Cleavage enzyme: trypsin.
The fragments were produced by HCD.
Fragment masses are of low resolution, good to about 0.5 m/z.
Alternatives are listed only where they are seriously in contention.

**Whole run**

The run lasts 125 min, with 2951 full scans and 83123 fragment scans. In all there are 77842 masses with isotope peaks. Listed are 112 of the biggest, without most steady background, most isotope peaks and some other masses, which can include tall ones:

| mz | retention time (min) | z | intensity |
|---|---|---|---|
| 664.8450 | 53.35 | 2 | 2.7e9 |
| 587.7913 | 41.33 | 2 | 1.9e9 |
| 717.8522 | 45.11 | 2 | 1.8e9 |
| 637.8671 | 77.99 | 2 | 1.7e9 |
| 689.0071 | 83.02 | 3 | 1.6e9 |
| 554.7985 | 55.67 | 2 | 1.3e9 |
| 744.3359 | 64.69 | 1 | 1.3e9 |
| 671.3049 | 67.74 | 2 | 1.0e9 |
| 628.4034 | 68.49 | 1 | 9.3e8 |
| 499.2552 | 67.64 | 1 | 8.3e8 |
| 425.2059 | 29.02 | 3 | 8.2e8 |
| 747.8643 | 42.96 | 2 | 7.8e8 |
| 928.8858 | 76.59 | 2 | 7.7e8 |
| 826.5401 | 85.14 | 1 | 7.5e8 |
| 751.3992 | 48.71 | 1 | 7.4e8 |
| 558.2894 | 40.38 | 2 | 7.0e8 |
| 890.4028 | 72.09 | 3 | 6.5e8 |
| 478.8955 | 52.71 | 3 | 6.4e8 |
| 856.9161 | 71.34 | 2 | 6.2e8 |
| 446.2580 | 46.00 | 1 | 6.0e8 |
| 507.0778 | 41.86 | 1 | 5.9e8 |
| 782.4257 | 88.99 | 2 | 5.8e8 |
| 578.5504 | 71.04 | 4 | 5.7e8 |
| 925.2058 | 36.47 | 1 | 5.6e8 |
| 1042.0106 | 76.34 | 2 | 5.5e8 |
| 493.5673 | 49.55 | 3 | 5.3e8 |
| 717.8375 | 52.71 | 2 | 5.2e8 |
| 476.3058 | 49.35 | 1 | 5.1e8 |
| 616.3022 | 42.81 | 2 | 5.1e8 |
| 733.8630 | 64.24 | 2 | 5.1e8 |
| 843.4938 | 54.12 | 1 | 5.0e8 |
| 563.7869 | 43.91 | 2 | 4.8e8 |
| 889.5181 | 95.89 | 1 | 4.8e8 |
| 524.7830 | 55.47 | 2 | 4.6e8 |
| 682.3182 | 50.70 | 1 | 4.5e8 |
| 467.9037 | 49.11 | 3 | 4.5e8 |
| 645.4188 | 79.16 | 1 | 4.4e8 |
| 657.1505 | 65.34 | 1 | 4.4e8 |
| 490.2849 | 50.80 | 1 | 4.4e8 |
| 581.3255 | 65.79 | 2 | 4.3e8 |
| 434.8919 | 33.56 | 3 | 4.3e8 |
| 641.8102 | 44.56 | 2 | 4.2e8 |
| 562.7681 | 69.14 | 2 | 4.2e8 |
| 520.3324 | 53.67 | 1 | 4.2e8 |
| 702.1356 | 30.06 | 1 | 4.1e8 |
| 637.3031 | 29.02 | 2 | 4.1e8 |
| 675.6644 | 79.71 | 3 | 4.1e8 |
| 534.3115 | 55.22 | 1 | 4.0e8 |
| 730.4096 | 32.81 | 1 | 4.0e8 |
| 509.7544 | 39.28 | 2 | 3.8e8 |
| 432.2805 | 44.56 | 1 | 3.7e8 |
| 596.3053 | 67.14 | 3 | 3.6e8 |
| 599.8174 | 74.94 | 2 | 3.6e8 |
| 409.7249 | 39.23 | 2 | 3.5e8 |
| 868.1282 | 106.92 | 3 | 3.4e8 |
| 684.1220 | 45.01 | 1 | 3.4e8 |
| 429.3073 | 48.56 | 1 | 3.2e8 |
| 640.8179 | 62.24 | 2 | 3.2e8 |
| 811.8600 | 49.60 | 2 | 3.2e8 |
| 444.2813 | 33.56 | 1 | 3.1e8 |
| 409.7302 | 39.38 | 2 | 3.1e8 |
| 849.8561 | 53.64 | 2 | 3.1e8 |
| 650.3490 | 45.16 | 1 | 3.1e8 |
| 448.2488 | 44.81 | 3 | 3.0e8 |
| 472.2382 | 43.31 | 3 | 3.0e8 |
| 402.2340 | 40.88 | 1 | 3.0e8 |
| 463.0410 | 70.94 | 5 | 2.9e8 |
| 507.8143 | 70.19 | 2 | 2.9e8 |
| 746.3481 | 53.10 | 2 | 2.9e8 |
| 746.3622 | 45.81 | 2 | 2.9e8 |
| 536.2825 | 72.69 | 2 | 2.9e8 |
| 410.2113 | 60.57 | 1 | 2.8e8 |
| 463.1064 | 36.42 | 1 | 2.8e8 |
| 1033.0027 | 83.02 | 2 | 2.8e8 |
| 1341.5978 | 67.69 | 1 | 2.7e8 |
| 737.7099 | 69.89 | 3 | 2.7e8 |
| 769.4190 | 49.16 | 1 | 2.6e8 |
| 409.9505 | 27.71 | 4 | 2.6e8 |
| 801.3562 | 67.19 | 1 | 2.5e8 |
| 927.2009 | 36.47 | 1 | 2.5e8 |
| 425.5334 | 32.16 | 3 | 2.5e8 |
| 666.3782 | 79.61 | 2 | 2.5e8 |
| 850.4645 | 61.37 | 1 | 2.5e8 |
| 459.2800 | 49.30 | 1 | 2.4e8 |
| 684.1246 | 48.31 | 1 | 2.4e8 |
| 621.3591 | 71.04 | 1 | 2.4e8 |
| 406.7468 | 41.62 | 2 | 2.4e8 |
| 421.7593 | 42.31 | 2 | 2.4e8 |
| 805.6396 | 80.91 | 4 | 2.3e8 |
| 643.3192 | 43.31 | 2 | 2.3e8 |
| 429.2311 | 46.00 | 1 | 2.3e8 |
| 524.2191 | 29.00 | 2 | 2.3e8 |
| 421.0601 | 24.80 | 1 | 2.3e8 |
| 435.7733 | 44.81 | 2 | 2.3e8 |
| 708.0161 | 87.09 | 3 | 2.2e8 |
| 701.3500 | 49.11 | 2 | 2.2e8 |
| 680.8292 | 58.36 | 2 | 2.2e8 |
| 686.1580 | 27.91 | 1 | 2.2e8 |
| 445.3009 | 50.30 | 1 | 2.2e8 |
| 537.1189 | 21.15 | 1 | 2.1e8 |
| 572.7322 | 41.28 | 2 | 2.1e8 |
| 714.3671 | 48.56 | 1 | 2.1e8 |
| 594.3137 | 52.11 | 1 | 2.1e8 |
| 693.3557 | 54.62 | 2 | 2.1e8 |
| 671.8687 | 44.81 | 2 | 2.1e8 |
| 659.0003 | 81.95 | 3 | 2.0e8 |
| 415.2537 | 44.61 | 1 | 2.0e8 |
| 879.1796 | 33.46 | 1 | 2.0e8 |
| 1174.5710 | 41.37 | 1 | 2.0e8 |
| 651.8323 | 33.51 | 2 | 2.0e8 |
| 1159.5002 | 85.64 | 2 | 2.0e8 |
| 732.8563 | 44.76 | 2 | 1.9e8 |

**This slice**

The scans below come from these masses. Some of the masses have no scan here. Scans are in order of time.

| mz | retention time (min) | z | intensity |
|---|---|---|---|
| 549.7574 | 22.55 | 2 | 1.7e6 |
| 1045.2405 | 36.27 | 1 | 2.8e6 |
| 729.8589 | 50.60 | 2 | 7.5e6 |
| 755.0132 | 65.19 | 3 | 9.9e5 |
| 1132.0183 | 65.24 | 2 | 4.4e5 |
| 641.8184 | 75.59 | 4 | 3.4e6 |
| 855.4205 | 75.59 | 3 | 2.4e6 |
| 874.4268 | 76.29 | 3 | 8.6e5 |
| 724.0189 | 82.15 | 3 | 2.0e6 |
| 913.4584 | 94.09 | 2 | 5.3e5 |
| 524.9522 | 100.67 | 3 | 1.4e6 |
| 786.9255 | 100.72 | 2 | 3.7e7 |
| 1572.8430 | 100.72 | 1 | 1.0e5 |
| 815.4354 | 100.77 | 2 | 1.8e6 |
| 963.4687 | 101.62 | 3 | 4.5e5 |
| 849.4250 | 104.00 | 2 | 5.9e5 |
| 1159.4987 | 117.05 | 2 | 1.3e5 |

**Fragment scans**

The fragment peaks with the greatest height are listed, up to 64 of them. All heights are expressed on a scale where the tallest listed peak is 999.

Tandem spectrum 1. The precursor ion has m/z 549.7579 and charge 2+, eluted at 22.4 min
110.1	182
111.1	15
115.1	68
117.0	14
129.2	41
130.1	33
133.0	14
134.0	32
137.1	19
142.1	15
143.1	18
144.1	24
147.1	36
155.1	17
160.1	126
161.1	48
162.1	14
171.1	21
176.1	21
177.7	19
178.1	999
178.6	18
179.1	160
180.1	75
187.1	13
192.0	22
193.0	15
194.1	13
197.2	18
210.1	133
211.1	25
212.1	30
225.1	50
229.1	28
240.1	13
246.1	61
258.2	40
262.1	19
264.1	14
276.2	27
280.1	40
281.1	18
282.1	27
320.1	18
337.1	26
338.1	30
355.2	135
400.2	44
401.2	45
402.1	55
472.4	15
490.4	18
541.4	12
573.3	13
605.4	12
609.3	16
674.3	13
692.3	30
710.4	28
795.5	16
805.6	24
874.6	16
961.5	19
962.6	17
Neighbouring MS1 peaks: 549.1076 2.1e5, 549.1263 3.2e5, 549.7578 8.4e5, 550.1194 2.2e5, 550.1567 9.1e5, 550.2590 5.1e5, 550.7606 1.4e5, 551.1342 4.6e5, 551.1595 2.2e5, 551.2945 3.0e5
Annotated peaks:
129.2  y(1)-H2O
147.1  y(1)
225.1  b(2)
258.2  y(2)-H2O
276.2  y(2)
282.1  b(3)
692.3  b(7)-H2O
710.4  b(7)
805.6  b(8)-H2O
Top candidate: HSGPDDTIEK (secure)

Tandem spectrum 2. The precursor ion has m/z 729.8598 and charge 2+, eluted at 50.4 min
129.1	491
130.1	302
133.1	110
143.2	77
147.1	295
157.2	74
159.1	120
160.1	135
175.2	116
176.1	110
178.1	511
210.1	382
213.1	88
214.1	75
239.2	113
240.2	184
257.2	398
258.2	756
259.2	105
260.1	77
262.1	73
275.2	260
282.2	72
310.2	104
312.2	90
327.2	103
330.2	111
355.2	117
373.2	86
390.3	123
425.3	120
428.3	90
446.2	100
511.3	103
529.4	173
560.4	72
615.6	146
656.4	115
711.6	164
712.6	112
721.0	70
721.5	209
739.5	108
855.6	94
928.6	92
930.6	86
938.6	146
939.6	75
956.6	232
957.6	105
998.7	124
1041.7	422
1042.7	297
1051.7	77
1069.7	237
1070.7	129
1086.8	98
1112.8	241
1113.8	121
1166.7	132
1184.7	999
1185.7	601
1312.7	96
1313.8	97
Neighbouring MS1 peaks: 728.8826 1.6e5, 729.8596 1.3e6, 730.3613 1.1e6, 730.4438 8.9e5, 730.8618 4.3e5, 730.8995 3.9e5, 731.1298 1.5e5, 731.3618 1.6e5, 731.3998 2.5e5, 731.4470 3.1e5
Annotated peaks:
129.1  y(1)-H2O
147.1  y(1)
257.2  y(2)-H2O
258.2  y(2)-NH3
275.2  y(2)
355.2  b(2)-H2O
373.2  b(2)
390.3  y(3)
511.3  b(3)-H2O
529.4  b(3)
560.4  y(5)
721.0  parent-H2O²⁺
739.5  b(5)
928.6  a(7)
930.6  y(8)
938.6  b(7)-H2O
956.6  b(7)
957.6  b(7) M+1
1051.7  b(8)-H2O
1069.7  b(8)
1070.7  b(8) M+1
1086.8  y(9)
1166.7  b(9)-H2O
1184.7  b(9)
1185.7  b(9) M+1
1312.7  b(10)
1313.8  b(10) M+1
Top candidate: E[Carbamidomethyl]WRPIC[Carbamidomethyl]GIDQK (uncertain); alternatively [Carbamidomethyl]-EWRPIC[Carbamidomethyl]GIDQK (outside chance)
The fragments leave the site open.

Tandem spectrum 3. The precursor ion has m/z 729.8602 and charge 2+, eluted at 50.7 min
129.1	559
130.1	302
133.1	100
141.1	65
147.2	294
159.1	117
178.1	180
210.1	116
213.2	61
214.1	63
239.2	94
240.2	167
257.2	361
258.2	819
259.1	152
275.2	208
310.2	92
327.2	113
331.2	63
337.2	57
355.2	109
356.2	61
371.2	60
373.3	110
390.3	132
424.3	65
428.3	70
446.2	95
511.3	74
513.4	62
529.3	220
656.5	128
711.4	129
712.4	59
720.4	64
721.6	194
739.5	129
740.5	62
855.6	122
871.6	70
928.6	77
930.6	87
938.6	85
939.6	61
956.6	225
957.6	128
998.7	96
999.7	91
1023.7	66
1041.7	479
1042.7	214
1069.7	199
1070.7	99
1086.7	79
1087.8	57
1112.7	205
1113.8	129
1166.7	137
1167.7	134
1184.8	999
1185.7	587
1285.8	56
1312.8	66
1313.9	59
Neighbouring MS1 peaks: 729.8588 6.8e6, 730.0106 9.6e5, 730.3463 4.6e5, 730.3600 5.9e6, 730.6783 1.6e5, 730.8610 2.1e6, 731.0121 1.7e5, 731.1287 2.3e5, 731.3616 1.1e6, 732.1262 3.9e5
Annotated peaks:
129.1  y(1)-H2O
147.2  y(1)
257.2  y(2)-H2O
258.2  y(2)-NH3
275.2  y(2)
355.2  b(2)-H2O
373.3  b(2)
390.3  y(3)
511.3  b(3)-H2O
529.3  b(3)
711.4  a(5)
720.4  y(6)
739.5  b(5)
740.5  b(5) M+1
871.6  a(6)
928.6  a(7)
930.6  y(8)
938.6  b(7)-H2O
956.6  b(7)
957.6  b(7) M+1
1069.7  b(8)
1070.7  b(8) M+1
1086.7  y(9)
1087.8  y(9) M+1
1184.8  b(9)
1185.7  b(9) M+1
1312.8  b(10)
1313.9  b(10) M+1
Top candidate: E[Carbamidomethyl]WRPIC[Carbamidomethyl]GIDQK (uncertain); alternatively [Carbamidomethyl]-EWRPIC[Carbamidomethyl]GIDQK (outside chance)
The fragments leave the site open.

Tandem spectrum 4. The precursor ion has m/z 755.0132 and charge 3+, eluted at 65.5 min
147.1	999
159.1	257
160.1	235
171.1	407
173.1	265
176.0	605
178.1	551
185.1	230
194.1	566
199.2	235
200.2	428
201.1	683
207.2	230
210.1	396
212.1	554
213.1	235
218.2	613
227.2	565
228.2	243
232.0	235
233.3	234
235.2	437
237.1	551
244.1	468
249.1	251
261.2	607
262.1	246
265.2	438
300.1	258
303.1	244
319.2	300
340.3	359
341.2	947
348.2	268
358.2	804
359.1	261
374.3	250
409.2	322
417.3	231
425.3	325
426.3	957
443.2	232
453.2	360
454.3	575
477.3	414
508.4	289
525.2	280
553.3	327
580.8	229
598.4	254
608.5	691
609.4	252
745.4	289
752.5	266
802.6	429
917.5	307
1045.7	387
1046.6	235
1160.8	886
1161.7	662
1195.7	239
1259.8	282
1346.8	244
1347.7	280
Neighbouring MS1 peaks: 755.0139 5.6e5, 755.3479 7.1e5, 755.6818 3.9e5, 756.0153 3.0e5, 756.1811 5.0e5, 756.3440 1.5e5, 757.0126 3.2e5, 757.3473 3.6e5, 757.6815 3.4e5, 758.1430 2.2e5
Annotated peaks:
147.1  y(1)
200.2  y(2)-H2O
218.2  y(2)
244.1  b(2)
319.2  y(3)
341.2  b(3)-NH3
358.2  b(3)
359.1  b(3) M+1
443.2  a(4)
453.2  b(4)-H2O
454.3  b(4)-NH3
477.3  y(5)
553.3  b(5)-NH3
580.8  y(11)²⁺
598.4  y(17)³⁺
608.5  y(6)
609.4  y(6) M+1
745.4  y(7)
802.6  y(8)
917.5  b(8)
1347.7  b(12)
Top candidate: QDNIVAEFSVDENGHMSATAK (secure)

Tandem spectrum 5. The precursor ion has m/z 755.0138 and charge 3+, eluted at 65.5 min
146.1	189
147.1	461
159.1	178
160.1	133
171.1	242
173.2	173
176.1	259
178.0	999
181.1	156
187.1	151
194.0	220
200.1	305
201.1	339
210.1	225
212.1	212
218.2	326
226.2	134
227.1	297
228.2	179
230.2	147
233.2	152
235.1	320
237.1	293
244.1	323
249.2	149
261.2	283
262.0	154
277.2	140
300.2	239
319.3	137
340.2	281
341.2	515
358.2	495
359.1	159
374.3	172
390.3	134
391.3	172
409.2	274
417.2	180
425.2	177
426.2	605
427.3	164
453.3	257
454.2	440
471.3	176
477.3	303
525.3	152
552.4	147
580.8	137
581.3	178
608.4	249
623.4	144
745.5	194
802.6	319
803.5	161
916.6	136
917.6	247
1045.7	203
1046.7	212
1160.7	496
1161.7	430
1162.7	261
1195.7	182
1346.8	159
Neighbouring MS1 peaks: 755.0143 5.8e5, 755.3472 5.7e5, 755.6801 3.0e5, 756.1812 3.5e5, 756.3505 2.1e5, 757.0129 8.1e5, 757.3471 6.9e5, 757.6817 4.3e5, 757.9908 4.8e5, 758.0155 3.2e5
The same precursor as scan 4 and at about the same time. Recurring here: scan 4's y(1), y(2), y(3), y(5), y(6), y(7), y(8) and y(11)²⁺.
Annotated peaks:
147.1  y(1)
200.1  y(2)-H2O
201.1  y(2)-NH3
218.2  y(2)
226.2  b(2)-H2O
227.1  b(2)-NH3
244.1  b(2)
319.3  y(3)
340.2  b(3)-H2O
358.2  b(3)
359.1  b(3) M+1
390.3  y(4)
453.3  b(4)-H2O
454.2  b(4)-NH3
471.3  b(4)
477.3  y(5)
552.4  b(10)²⁺ or b(5)-H2O
580.8  y(11)²⁺
608.4  y(6)
623.4  b(6)-H2O
745.5  y(7)
802.6  y(8)
803.5  y(8) M+1
916.6  y(9)
917.6  b(8)
1160.7  y(11)
1161.7  y(11) M+1
1346.8  y(13)
Top candidate: QDNIVAEFSVDENGHMSATAK (secure)

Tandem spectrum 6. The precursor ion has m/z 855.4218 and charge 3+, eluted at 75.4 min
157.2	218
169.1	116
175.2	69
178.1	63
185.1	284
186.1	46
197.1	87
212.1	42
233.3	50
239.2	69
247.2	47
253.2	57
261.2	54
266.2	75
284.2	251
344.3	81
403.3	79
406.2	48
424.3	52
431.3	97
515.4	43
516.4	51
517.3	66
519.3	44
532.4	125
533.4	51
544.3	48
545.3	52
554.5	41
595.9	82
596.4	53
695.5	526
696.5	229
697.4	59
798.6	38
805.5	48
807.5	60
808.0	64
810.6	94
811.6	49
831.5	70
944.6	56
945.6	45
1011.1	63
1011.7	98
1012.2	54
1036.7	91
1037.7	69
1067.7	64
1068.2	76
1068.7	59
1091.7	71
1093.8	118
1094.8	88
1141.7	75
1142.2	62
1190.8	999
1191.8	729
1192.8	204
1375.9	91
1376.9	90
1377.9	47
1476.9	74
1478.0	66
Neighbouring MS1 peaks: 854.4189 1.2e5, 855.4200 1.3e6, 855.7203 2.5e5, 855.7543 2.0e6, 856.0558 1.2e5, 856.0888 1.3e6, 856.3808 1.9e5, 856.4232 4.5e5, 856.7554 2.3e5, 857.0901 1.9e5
Annotated peaks:
157.2  a(2) or y(1)-H2O
175.2  y(1)
185.1  b(2)
284.2  b(3)
431.3  b(4)
515.4  y(4)-NH3
516.4  a(5)
532.4  y(4)
533.4  y(4) M+1
544.3  b(5)
695.5  y(5)
696.5  y(5) M+1
798.6  y(14)-H2O²⁺
807.5  y(14)²⁺
810.6  y(6)
811.6  y(6) M+1
1011.1  y(17)²⁺
1036.7  y(8)
1037.7  y(8) M+1
1067.7  y(18)²⁺
1093.8  y(9)
1094.8  y(9) M+1
1190.8  y(10) or y(20)²⁺
1375.9  y(12)
1376.9  y(12) M+1
1476.9  y(13)
1478.0  y(13) M+1
Top candidate: SPVFLYEDHTGKPGPEDYPLFR (secure)

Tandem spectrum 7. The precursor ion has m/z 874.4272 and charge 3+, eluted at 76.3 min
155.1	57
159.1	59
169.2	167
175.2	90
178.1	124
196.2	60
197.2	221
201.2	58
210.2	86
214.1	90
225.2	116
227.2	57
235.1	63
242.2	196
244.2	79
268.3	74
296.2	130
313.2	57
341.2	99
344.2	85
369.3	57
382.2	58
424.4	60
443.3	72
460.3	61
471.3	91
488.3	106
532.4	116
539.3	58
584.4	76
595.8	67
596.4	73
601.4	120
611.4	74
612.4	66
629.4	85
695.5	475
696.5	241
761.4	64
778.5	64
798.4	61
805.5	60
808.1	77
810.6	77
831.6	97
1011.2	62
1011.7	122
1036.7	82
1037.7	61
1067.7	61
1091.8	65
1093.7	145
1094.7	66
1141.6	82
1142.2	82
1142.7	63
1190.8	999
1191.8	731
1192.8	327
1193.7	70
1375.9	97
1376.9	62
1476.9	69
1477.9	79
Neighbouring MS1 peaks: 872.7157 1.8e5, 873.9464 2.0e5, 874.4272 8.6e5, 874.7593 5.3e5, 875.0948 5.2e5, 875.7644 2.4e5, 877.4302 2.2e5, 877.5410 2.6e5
Relative to scan 6, this peptide measures about 57.02 Da heavier. Shared peaks include scan 6's y(4), y(5), y(6), y(9), y(12), y(13), y(17)²⁺ and y(18)²⁺. Shifted by that mass: scan 6's b(2) to 242.2, b(3) to 341.2, b(4) to 488.3, b(5) to 601.4.
Annotated peaks:
175.2  y(1)
214.1  a(2)
225.2  b(2)-NH3
242.2  b(2)
313.2  a(3)
341.2  b(3)
460.3  a(4)
471.3  b(4)-NH3
488.3  b(4)
532.4  y(4)
595.8  y(10)²⁺
601.4  b(5)
695.5  y(5)
696.5  y(5) M+1
798.4  y(14)-H2O²⁺
810.6  y(6)
1011.2  y(17)²⁺
1036.7  y(8) or b(18)-H2O²⁺
1067.7  y(18)²⁺
1093.7  y(9)
1094.7  y(9) M+1
1190.8  y(20)²⁺ or y(10)
1375.9  y(12)
1376.9  y(12) M+1
1476.9  y(13)
Top candidate: [Carbamidomethyl]-SPVFLYEDHTGKPGPEDYPLFR (uncertain)

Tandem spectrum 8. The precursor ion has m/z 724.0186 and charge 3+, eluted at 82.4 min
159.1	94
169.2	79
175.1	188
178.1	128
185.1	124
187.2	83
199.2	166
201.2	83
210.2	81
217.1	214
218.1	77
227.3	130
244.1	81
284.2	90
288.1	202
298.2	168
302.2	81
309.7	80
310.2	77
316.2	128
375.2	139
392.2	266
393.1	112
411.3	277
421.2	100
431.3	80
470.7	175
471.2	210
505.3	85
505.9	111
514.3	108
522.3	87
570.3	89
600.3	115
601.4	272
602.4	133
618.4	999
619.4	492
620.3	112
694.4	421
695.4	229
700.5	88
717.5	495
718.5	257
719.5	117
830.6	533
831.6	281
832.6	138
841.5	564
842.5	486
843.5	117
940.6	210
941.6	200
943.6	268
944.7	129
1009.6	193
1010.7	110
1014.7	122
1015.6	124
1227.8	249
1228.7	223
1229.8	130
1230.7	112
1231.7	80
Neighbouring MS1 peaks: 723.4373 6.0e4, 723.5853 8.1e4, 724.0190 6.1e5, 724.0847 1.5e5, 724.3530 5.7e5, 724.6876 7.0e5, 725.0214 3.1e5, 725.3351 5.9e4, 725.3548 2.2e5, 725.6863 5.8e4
Annotated peaks:
175.1  y(1)
298.2  b(2)
309.7  y(5)²⁺
375.2  y(3)-NH3
392.2  y(3)
411.3  b(3)
470.7  b(8)²⁺
505.3  b(9)-H2O²⁺
514.3  b(9)²⁺
618.4  y(5)
619.4  y(5) M+1
694.4  b(6)
695.4  b(6) M+1
717.5  y(6)
718.5  y(6) M+1
830.6  y(7)
831.6  y(7) M+1
841.5  b(7)
940.6  b(8)
943.6  y(8)
944.7  y(8) M+1
1009.6  b(9)-H2O
1010.7  b(9)-H2O M+1
1014.7  y(9)
1227.8  b(11)
1228.7  b(11) M+1
Top candidate: HC[Carbamidomethyl]LPGEFVSEALLVPEGC[Carbamidomethyl]R (secure)

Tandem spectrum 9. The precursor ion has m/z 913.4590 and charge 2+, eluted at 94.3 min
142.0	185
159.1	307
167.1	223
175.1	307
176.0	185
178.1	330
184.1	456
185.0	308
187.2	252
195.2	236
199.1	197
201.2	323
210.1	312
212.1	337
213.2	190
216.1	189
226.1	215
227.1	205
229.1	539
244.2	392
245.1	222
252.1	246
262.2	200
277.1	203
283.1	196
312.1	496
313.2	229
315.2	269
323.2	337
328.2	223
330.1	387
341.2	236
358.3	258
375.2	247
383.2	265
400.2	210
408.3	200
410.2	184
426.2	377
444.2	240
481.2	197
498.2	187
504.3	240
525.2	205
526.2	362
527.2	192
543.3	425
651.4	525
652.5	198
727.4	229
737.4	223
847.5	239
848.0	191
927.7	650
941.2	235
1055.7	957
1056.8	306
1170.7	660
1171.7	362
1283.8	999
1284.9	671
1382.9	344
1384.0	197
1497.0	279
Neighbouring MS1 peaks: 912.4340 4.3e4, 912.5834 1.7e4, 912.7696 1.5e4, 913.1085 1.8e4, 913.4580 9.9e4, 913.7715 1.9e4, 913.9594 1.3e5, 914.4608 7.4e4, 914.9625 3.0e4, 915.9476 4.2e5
Annotated peaks:
175.1  y(1)
201.2  a(2)
212.1  b(2)-NH3
229.1  b(2)
262.2  y(2)
312.1  b(3)-H2O
330.1  b(3)
358.3  y(3)-NH3
375.2  y(3)
426.2  b(4)-H2O
444.2  b(4)
504.3  y(4)
525.2  b(5)-H2O
526.2  b(5)-NH3
543.3  b(5)
651.4  y(5)
652.5  y(5) M+1
847.5  y(14)-H2O²⁺
927.7  y(7)
1055.7  y(8)
1056.8  y(8) M+1
1170.7  y(9)
1171.7  y(9) M+1
1283.8  y(10)
1284.9  y(10) M+1
1382.9  y(11)
1384.0  y(11) M+1
1497.0  y(12)
Top candidate: [Carbamidomethyl]-GNTNVLDQYIFELSR (favoured)

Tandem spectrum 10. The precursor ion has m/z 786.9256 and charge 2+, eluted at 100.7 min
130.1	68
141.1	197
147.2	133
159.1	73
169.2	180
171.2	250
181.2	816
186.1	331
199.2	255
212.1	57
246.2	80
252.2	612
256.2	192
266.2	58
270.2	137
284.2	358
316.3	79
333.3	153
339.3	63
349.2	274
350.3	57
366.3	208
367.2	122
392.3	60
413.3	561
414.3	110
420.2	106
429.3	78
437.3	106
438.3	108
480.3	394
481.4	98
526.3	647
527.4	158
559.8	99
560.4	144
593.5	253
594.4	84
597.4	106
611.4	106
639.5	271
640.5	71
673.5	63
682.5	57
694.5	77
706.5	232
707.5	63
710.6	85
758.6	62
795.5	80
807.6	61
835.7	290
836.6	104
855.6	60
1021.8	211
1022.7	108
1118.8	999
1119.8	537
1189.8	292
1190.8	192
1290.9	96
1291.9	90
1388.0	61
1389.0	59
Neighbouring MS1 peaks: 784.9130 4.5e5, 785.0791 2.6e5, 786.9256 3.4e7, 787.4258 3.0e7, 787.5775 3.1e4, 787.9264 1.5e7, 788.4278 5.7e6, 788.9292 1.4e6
Annotated peaks:
130.1  y(1)-NH3
147.2  y(1)
159.1  imm(W)
169.2  b(2)-NH3
186.1  b(2)
246.2  y(2)
266.2  b(3)-NH3
316.3  y(3)-NH3
333.3  y(3)
366.3  b(4)-H2O
437.3  b(5)-H2O
438.3  b(5)-NH3
480.3  y(4)
481.4  y(4) M+1
559.8  y(9)²⁺
593.5  y(5)
594.4  y(5) M+1
694.5  y(12)²⁺
706.5  y(6)
707.5  y(6) M+1
835.7  y(7)
836.6  y(7) M+1
1021.8  y(8)
1022.7  y(8) M+1
1118.8  y(9)
1119.8  y(9) M+1
1189.8  y(10)
1190.8  y(10) M+1
1290.9  y(11)
1291.9  y(11) M+1
1388.0  y(12)
1389.0  y(12) M+1
Top candidate: ANPTAPWELIFSVK (secure)

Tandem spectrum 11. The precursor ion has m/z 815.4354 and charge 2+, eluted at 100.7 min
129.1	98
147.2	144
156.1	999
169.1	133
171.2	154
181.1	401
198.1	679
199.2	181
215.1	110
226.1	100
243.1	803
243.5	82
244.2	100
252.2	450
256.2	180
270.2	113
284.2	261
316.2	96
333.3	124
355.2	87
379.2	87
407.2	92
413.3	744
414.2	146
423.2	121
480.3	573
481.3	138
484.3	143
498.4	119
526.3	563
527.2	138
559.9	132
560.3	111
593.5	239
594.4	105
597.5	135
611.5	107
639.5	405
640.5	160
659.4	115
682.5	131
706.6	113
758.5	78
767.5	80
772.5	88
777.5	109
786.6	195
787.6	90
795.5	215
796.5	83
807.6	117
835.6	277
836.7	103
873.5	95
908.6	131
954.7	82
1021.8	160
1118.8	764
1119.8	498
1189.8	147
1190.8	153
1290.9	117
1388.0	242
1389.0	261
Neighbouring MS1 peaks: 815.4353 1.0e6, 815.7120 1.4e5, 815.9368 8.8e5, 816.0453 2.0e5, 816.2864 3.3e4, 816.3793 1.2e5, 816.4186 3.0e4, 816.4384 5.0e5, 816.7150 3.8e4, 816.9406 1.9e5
Compared with scan 10, this peptide measures about 57.02 Da heavier. The peaks in common include that scan's y(6), y(7), y(8), y(9), y(9)²⁺, y(10), y(11) and y(12). Moved by the same mass: that scan's b(2) to 243.1.
Annotated peaks:
129.1  b(1)
147.2  y(1)
226.1  b(2)-NH3
243.1  b(2)
333.3  y(3)
480.3  y(4)
481.3  y(4) M+1
484.3  a(5)
559.9  y(9)²⁺
593.5  y(5)
594.4  y(5) M+1
706.6  y(6)
767.5  a(7)
777.5  b(7)-H2O
795.5  b(7)
796.5  b(7) M+1
835.6  y(7)
836.7  y(7) M+1
1021.8  y(8)
1118.8  y(9)
1119.8  y(9) M+1
1189.8  y(10)
1290.9  y(11)
1388.0  y(12)
1389.0  y(12) M+1
Top candidate: [Carbamidomethyl]-ANPTAPWELIFSVK (uncertain)

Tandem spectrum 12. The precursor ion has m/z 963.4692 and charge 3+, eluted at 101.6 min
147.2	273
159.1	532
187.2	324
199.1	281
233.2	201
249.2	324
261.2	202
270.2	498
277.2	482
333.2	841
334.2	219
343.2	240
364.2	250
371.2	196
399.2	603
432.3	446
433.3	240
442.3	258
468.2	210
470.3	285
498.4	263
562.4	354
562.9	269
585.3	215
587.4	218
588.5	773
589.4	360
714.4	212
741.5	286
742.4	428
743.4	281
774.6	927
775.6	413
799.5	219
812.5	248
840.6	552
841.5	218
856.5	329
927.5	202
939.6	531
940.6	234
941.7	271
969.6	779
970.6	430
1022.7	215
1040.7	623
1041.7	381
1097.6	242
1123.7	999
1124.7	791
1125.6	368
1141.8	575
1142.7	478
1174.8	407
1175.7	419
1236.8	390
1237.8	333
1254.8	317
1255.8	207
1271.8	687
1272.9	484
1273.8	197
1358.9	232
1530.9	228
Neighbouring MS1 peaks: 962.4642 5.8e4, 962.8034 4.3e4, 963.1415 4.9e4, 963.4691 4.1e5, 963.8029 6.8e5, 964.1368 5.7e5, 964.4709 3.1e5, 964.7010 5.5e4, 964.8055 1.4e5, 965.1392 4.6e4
Annotated peaks:
147.2  y(1)
159.1  imm(W)
333.2  y(2)
432.3  y(3)
587.4  b(5)-H2O
588.5  y(5)
589.4  y(5) M+1
714.4  a(6)
742.4  b(6)
774.6  y(6)
775.6  y(6) M+1
799.5  b(7)
856.5  b(8)
941.7  a(9)
969.6  b(9)
970.6  b(9) M+1
1022.7  b(10)-H2O
1040.7  b(10)
1041.7  b(10) M+1
1123.7  b(11)-H2O
1124.7  b(11)-H2O M+1
1141.8  b(11)
1174.8  y(10)
1254.8  b(12)
1255.8  b(12) M+1
1271.8  y(11)
1272.9  y(11) M+1
1358.9  y(12)
1530.9  b(14)
Top candidate: TSETWHGGIATIFESPGDEVWGVVWK (secure)

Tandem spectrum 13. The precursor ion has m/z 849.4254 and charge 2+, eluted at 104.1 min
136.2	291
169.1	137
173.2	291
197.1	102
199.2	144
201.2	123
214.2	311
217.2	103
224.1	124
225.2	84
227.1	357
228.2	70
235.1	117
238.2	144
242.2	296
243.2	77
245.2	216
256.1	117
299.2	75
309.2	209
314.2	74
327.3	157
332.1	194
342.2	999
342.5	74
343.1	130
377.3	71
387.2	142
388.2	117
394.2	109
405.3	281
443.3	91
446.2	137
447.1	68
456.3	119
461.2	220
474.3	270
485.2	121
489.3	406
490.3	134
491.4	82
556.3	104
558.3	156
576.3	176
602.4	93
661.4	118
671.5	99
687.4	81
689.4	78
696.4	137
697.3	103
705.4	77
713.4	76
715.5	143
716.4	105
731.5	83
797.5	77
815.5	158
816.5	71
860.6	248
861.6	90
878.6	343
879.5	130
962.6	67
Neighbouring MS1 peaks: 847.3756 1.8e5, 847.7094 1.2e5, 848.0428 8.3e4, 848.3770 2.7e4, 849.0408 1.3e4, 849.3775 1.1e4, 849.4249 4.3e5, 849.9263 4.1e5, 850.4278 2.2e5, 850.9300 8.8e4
Annotated peaks:
136.2  imm(Y)
214.2  a(2)
224.1  b(2)-H2O
227.1  y(2)-H2O
242.2  b(2)
245.2  y(2)
314.2  y(3)-H2O
332.1  y(3)
377.3  a(3)
387.2  b(3)-H2O
405.3  b(3)
461.2  y(4)-H2O
474.3  a(4)
485.2  b(4)-NH3
556.3  b(5)-NH3
576.3  y(5)-H2O
705.4  y(6)-H2O
713.4  b(7)-H2O
731.5  b(7)
878.6  b(8)
879.5  b(8) M+1
Top candidate: QLYPASAFPEDFSIL (probable)

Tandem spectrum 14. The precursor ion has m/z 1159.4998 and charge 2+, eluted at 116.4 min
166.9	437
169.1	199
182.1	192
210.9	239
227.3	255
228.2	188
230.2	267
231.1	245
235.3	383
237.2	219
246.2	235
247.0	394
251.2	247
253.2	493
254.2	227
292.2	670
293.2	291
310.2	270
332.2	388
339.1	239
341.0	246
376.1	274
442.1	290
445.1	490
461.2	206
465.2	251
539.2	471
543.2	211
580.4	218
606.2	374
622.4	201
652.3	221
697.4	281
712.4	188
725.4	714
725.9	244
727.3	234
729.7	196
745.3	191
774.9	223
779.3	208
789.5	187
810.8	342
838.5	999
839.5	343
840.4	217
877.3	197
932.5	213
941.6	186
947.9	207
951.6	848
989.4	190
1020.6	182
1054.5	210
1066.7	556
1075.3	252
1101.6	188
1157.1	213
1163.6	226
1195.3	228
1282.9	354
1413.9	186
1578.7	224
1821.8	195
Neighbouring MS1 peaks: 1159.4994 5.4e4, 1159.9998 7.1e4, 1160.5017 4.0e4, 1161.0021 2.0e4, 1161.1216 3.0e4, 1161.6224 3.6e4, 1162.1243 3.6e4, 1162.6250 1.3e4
Annotated peaks: none
Top candidate: no reliable match

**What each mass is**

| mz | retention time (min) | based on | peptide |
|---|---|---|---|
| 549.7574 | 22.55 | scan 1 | HSGPDDTIEK |
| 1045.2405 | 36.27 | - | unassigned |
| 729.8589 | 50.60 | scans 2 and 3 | E[Carbamidomethyl]WRPIC[Carbamidomethyl]GIDQK (uncertain) |
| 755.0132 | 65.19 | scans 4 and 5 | QDNIVAEFSVDENGHMSATAK |
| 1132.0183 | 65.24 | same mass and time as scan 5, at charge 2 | QDNIVAEFSVDENGHMSATAK |
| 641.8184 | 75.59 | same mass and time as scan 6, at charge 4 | SPVFLYEDHTGKPGPEDYPLFR |
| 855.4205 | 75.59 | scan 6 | SPVFLYEDHTGKPGPEDYPLFR |
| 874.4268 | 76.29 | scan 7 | [Carbamidomethyl]-SPVFLYEDHTGKPGPEDYPLFR (uncertain) |
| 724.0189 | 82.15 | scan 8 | HC[Carbamidomethyl]LPGEFVSEALLVPEGC[Carbamidomethyl]R |
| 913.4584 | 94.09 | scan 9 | [Carbamidomethyl]-GNTNVLDQYIFELSR (uncertain) |
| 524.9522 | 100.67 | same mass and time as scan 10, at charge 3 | ANPTAPWELIFSVK |
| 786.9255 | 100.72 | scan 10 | ANPTAPWELIFSVK |
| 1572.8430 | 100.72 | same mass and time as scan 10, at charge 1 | ANPTAPWELIFSVK |
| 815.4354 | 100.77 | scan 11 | [Carbamidomethyl]-ANPTAPWELIFSVK (uncertain) |
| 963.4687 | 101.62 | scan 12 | TSETWHGGIATIFESPGDEVWGVVWK |
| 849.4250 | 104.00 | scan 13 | QLYPASAFPEDFSIL |
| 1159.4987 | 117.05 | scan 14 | unassigned |